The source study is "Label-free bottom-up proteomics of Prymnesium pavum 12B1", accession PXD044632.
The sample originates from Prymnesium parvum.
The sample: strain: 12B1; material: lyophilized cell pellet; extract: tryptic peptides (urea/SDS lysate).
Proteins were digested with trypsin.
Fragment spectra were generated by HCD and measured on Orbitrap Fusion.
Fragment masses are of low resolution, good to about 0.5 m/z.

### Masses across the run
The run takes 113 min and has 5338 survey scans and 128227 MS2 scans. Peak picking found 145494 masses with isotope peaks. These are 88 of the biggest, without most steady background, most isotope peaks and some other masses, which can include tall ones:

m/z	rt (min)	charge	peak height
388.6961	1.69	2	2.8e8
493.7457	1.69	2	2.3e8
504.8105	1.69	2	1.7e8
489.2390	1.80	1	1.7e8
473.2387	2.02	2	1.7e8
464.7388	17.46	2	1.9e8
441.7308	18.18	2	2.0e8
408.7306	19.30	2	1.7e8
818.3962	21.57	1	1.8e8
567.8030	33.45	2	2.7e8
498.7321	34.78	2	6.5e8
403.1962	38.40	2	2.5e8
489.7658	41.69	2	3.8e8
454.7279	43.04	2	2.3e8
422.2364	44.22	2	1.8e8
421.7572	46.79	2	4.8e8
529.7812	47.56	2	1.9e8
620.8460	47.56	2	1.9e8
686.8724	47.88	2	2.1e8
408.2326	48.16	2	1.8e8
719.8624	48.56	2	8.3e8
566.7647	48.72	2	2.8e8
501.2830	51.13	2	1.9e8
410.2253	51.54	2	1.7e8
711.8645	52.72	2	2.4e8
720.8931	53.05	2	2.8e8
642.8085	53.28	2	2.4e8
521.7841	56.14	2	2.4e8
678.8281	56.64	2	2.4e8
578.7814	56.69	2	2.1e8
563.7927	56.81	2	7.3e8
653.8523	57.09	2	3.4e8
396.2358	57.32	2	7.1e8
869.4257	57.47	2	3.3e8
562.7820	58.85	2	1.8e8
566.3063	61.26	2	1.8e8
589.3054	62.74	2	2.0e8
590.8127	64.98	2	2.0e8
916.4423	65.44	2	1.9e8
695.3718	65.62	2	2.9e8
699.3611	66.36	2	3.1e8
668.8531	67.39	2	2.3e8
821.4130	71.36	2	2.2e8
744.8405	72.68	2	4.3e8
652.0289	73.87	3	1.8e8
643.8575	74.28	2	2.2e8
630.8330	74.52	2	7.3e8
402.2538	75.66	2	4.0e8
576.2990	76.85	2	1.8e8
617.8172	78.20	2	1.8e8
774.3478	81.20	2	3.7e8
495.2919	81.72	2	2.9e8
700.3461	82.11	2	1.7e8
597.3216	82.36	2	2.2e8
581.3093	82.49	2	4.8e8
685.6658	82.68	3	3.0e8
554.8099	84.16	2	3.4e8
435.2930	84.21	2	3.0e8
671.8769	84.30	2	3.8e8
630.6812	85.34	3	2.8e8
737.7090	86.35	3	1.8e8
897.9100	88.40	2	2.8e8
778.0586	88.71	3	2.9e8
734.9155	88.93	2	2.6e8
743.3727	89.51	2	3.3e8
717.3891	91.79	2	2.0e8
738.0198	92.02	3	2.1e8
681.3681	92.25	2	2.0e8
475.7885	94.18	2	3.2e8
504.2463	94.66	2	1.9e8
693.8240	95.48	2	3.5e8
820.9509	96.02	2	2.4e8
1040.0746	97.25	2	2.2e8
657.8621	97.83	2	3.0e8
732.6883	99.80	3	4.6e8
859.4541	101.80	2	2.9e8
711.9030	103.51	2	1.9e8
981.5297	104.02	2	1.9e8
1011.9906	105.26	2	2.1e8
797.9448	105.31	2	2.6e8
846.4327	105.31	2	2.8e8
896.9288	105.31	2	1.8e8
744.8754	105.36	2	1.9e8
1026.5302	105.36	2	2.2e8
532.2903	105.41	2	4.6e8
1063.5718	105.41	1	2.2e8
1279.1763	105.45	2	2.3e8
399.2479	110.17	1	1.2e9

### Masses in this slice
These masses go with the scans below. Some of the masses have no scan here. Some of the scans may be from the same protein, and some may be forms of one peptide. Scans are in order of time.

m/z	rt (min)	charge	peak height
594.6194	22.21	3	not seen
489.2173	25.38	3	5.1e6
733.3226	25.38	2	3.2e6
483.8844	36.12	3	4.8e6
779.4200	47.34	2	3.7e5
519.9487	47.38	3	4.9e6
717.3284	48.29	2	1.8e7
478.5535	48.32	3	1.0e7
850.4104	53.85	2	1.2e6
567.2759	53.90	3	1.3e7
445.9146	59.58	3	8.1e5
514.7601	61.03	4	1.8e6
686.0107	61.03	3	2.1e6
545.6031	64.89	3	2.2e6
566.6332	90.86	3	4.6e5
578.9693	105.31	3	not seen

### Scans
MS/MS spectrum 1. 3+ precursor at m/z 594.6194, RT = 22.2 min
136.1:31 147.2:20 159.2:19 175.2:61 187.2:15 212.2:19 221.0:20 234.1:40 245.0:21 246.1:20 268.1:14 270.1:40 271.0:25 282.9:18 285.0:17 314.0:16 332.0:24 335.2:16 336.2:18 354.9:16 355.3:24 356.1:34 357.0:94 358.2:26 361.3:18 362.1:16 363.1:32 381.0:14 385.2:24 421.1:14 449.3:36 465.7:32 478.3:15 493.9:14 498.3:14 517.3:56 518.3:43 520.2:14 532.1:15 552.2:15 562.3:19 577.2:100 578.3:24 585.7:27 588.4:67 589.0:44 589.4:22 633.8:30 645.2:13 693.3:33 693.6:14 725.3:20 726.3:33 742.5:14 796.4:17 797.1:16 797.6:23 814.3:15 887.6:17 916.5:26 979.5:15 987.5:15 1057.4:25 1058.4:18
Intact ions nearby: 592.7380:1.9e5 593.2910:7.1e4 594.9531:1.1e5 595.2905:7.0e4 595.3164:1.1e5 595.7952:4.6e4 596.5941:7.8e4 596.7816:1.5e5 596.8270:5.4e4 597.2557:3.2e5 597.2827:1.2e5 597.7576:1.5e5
Annotation:
175.2	y1
517.3	y5
588.4	y6
725.3	y7
796.4	y8
1057.4	b11
633.8	b13^2
268.1	b2-H2O
449.3	b9-H2O^2
355.3	a3
493.9	b10^2 or b16^3
1058.4	b11 13C
Ranking:
1) ERPAESSASAAHAAAAER, probability 0.90

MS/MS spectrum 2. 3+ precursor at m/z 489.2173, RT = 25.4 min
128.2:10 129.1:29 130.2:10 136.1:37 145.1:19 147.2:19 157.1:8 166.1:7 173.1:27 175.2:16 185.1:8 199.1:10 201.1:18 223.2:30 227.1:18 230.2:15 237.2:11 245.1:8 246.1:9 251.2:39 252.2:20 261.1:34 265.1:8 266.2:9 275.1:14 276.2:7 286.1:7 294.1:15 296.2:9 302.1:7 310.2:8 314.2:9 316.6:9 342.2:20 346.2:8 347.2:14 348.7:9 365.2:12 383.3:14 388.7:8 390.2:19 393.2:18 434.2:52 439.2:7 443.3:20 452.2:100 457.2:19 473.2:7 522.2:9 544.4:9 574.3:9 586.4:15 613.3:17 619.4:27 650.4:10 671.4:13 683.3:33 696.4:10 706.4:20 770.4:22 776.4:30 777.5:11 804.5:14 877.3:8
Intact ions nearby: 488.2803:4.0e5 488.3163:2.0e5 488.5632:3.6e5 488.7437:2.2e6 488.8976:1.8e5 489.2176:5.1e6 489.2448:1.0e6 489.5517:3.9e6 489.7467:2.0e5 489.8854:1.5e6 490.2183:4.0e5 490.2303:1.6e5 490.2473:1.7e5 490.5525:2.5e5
Annotation:
147.2	y1
294.1	y2
457.2	y3
586.4	y4
683.3	y5
342.2	y5^2
770.4	y6
251.2	b2
365.2	b3
452.2	b4
275.1	b5^2
696.4	b6
348.7	b6^2
129.1	y1-H2O
439.2	y3-H2O
347.2	b3-H2O
434.2	b4-H2O
383.3	b7-H2O^2
223.2	a2
136.1	Imm-Y
Ranking:
1) HINSPM(ox)SPEYM(ox)K, probability 0.99

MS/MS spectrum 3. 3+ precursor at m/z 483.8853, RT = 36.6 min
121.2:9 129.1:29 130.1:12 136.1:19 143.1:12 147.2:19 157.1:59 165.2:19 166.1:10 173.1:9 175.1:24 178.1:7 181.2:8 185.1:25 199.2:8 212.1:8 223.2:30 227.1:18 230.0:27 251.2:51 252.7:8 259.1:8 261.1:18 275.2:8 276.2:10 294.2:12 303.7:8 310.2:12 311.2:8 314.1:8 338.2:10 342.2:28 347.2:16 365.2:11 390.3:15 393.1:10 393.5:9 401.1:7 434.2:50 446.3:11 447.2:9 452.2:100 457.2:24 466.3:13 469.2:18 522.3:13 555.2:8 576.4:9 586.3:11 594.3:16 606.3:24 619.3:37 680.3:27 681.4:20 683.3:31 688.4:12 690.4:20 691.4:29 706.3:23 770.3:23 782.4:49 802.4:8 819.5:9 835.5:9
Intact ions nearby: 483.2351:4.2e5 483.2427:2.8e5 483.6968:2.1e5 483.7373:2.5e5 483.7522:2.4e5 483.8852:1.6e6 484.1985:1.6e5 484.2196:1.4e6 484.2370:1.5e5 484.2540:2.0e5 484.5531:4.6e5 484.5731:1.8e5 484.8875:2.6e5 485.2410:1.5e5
Against scan 2, the neutral mass is about 16.00 Da lighter. The peaks in common include scan 2's b5^2, y1, y2, y3, y4, y5, y5^2 and y6. Shifted by that mass: that scan's b6 to 680.3.
Annotation:
147.2	y1
294.2	y2
457.2	y3
586.3	y4
683.3	y5
342.2	y5^2
770.3	y6
251.2	b2
365.2	b3
452.2	b4
275.2	b5^2
680.3	b6
129.1	y1-H2O
347.2	b3-H2O
434.2	b4-H2O
223.2	a2
136.1	Imm-Y
Ranking:
1) HINSPMSPEYM(ox)K, probability 0.99

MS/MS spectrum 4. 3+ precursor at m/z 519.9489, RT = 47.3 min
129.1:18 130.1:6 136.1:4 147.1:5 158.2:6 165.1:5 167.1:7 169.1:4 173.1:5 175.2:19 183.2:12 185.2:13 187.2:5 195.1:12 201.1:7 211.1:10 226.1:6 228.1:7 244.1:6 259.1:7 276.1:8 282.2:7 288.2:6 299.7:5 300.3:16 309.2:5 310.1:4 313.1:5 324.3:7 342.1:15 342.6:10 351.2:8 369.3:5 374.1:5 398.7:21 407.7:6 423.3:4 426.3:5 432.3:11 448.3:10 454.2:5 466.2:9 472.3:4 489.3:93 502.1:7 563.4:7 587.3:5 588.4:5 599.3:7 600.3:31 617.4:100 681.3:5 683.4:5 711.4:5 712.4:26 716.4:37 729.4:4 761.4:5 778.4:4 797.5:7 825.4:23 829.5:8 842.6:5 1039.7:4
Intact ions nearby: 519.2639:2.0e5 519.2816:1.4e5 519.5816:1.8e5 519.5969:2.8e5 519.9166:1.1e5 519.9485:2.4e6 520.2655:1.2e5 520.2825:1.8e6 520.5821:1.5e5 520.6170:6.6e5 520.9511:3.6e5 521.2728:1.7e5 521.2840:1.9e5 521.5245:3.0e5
Annotation:
175.2	y1
288.2	y2
432.3	y4
489.3	y5
617.4	y6
716.4	y7
829.5	y8
1039.7	y10
276.1	b2
729.4	b6
842.6	b7
600.3	y6-NH3
259.1	b2-NH3
374.1	b3-NH3
711.4	b6-H2O
712.4	b6-NH3
825.4	b7-NH3
Ranking:
1) QM(ox)DKPILVQGGSLR, probability 0.99

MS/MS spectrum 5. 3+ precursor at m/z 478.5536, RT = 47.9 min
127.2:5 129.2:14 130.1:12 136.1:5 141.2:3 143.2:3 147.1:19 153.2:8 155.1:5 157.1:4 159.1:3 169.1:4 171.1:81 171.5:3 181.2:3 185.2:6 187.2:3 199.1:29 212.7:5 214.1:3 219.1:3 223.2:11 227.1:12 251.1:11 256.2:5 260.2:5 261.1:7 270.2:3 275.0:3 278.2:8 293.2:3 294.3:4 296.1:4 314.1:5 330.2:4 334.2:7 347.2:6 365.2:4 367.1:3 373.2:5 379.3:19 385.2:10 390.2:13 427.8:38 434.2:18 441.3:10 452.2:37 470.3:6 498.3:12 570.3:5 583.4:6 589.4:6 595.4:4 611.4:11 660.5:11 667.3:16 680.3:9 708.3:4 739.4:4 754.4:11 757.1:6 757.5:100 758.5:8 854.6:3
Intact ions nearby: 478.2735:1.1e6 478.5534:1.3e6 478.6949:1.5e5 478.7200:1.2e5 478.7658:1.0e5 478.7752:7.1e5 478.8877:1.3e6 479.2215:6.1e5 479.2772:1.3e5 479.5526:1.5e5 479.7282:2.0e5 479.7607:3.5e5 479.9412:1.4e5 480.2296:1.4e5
Against scan 3, this peptide measures about 16.00 Da lighter. The peaks in common include that scan's b2, b3, b4, b6 and y1. Moved by the same mass, divided by the ion's charge: that scan's y2 to 278.2, y3 to 441.3, y4 to 570.3, y5 to 667.3, y5^2 to 334.2.
Annotation:
147.1	y1
278.2	y2
441.3	y3
570.3	y4
667.3	y5
334.2	y5^2
754.4	y6
251.1	b2
365.2	b3
452.2	b4
227.1	b4^2
680.3	b6
129.2	y1-H2O
261.1	y2-NH3
347.2	b3-H2O
223.2	a2
434.2	b4-H2O or y7-H2O^2
136.1	Imm-Y
Ranking:
1) HINSPMSPEYMK, probability 0.99

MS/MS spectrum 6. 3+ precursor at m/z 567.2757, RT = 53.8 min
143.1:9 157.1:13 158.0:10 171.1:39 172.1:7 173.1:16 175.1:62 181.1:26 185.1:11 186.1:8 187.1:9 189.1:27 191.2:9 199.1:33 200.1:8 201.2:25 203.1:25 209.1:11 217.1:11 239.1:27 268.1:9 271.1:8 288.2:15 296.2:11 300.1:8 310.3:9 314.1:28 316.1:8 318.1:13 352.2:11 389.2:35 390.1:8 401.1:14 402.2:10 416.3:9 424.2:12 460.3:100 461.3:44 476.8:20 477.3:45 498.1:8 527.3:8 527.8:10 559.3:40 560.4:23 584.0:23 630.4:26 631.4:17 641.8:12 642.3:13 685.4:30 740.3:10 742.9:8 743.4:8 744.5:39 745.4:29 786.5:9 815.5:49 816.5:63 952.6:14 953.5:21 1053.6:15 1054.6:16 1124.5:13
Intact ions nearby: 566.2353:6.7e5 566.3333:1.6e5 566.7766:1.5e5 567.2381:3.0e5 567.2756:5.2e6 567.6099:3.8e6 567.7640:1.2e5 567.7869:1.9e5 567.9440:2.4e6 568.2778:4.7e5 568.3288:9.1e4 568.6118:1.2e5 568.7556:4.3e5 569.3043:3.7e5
Annotation:
175.1	y1
288.2	y2
389.2	y3
460.3	y4
559.3	y5
630.4	y6
316.1	y6^2
744.5	y7
815.5	y8
952.6	y9
476.8	y9^2
1053.6	y10
527.8	y10^2
352.2	y10^3
584.0	y11^2
641.8	y12^2
742.9	y14^2
217.1	b2
157.1	y1-H2O
271.1	y2-NH3
199.1	b2-H2O
314.1	b3-H2O
401.1	b4-H2O
189.1	a2
390.1	y3 13C
Ranking:
1) ESDSDLTHANAVATIR, probability 0.99

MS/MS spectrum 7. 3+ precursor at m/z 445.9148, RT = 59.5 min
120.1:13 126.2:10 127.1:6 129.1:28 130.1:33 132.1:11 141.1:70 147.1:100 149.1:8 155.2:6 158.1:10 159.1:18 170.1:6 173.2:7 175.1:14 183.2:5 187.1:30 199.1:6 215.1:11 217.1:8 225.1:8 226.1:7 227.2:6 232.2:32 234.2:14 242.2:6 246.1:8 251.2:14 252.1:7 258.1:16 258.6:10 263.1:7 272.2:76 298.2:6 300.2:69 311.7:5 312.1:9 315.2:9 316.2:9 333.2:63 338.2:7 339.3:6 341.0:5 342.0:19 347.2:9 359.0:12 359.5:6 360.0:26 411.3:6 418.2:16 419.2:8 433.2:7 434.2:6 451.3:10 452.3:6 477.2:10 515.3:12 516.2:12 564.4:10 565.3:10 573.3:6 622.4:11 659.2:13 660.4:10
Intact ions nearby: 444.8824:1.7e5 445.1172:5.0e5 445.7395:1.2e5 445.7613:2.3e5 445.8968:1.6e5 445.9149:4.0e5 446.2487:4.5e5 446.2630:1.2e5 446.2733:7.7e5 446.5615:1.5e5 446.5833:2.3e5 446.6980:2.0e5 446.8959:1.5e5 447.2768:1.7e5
Annotation:
175.1	y1
232.2	y2
347.2	y3
418.2	y4
515.3	y5
258.1	y5^2
659.2	y7
251.2	b2
126.2	b2^2
338.2	b3
451.3	b4
564.4	b5
411.3	b8^2
158.1	y1-NH3
215.1	y2-NH3
Ranking:
1) LHSLLLSGPADGR, probability 0.99

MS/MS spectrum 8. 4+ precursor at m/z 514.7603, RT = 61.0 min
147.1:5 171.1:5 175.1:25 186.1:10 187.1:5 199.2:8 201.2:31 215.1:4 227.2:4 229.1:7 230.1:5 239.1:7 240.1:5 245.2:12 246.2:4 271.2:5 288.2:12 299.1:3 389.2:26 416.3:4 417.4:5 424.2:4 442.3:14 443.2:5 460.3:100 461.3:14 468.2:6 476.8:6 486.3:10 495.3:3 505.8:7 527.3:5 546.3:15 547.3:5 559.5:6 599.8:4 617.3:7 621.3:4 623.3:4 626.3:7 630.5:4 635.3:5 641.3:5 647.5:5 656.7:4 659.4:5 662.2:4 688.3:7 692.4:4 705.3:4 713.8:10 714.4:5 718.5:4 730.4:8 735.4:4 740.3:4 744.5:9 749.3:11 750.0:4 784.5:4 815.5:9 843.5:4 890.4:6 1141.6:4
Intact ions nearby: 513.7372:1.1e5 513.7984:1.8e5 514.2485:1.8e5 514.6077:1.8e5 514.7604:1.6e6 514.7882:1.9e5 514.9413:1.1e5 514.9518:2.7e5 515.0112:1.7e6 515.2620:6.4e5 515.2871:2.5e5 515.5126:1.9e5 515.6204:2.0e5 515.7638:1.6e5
Relative to scan 6, this peptide measures about 356.21 Da heavier. Shared peaks include that scan's y3, y4, y5, y6, y7, y8, y9^2 and y10^2.
Annotation:
175.1	y1
288.2	y2
389.2	y3
460.3	y4
559.5	y5
630.5	y6
744.5	y7
815.5	y8
476.8	y9^2
527.3	y10^2
229.1	b2
486.3	b4
688.3	b6
890.4	b8
621.3	b11^2
713.8	b13^2
749.3	b14^2
442.3	y4-H2O
201.2	a2
443.2	y4-H2O 13C
461.3	y4 13C
Ranking:
1) DLKESDSDLTHANAVATIR, probability 0.99

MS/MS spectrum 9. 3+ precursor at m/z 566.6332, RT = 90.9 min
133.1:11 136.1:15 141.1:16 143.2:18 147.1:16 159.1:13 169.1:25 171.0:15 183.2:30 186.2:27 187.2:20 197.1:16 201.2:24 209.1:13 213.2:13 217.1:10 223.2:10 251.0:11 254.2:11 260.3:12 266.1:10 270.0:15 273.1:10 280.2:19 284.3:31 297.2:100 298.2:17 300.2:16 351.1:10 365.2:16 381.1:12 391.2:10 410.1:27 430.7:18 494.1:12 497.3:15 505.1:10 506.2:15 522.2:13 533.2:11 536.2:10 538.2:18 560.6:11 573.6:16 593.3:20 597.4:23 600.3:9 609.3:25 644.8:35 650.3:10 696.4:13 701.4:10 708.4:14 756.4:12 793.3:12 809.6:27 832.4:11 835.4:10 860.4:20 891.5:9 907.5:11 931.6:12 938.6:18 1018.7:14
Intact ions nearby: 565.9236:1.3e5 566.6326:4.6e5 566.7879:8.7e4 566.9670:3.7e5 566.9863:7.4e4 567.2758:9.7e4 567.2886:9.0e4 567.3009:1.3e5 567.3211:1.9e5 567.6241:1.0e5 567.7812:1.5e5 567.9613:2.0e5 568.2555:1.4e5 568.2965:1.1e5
Annotation:
147.1	y1
284.3	y2
597.4	y5
696.4	y6
809.6	y7
938.6	y8
609.3	y11^2
644.8	y12^2
701.4	y13^2
169.1	b2
297.2	b3
381.1	b8^2
141.1	a2
Ranking:
1) (pyro)-QGQLAAAHELVAELHK, probability 0.99

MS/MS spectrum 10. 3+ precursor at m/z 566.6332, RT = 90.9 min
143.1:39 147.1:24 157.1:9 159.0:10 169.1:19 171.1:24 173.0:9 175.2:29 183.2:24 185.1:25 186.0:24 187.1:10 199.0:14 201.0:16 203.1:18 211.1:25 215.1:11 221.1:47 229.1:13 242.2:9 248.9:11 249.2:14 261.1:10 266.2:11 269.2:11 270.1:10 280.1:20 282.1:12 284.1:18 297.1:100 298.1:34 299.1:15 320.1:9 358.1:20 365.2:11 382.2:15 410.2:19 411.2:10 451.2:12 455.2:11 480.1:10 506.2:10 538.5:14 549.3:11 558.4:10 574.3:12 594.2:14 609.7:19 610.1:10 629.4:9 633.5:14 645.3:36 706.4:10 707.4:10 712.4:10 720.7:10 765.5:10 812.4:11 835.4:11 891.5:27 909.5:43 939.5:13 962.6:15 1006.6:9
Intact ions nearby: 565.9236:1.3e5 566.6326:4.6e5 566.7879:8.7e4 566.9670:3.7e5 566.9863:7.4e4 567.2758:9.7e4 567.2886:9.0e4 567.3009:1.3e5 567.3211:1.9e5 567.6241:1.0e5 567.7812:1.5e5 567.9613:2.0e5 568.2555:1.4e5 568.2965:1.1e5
Same precursor as scan 9 and at about the same time. Recurring here: scan 9's b2, b3, y1, y2 and y12^2.
Annotation:
147.1	y1
284.1	y2
538.5	y9^2
574.3	y10^2
645.3	y12^2
765.5	y14^2
169.1	b2
297.1	b3
410.2	b4
266.2	y2-H2O
280.1	b3-NH3
269.2	a3
382.2	a4
Ranking:
1) (pyro)-QGQLAAAHELVAELHK, probability 0.99

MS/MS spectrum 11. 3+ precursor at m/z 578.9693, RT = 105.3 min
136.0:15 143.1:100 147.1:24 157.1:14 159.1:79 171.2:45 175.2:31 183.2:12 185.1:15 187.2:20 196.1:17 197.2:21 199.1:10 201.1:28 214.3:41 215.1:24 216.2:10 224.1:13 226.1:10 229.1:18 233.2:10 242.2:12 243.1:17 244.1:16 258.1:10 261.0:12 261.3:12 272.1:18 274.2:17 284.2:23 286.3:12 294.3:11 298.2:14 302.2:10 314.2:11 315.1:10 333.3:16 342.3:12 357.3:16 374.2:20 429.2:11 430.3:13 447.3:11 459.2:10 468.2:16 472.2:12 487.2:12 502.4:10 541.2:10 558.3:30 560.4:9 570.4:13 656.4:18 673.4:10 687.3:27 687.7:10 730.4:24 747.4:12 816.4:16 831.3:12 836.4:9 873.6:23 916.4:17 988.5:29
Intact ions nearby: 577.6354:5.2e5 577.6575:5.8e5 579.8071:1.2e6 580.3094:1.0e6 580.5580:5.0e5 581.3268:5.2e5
Annotation: no ion series assigned
Ranking: no confident match

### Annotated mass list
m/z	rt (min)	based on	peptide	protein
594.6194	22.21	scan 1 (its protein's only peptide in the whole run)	ERPAESSASAAHAAAAER	U3 small nucleolar RNA-associated protein 18 homolog (A0AB34ICW1) (rests on one peptide)
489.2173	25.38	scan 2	HINSPM(ox)SPEYM(ox)K	GapC-I
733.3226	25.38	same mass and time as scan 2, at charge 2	HINSPM(ox)SPEYM(ox)K	GapC-I
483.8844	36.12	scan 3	HINSPMSPEYM(ox)K	GapC-I
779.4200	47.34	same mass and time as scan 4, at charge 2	QM(ox)DKPILVQGGSLR	Beta-mannosidase (A0AB34JNF7)
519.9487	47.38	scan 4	QM(ox)DKPILVQGGSLR	Beta-mannosidase (A0AB34JNF7)
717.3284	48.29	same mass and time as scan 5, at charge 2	HINSPMSPEYMK	GapC-I
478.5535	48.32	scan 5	HINSPMSPEYMK	GapC-I
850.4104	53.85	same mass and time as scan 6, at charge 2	ESDSDLTHANAVATIR	Acetyl-CoA carboxylase (A0AB34IBJ9)
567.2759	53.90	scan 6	ESDSDLTHANAVATIR	Acetyl-CoA carboxylase (A0AB34IBJ9)
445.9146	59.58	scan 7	LHSLLLSGPADGR	PITH domain-containing protein (A0AB34JJG6)
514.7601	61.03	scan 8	DLKESDSDLTHANAVATIR	Acetyl-CoA carboxylase (A0AB34IBJ9)
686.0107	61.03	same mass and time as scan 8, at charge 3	DLKESDSDLTHANAVATIR	Acetyl-CoA carboxylase (A0AB34IBJ9)
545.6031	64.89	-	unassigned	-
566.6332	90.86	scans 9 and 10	(pyro)-QGQLAAAHELVAELHK	Thioredoxin domain-containing protein (A0AB34J036)
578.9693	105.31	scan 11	unassigned	-

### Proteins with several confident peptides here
- Scans 6 and 8: 2 peptides of Acetyl-CoA carboxylase (AB1Y20_014521, A0AB34IBJ9). These scans cover residues 2106-2124 of its 2184 residues.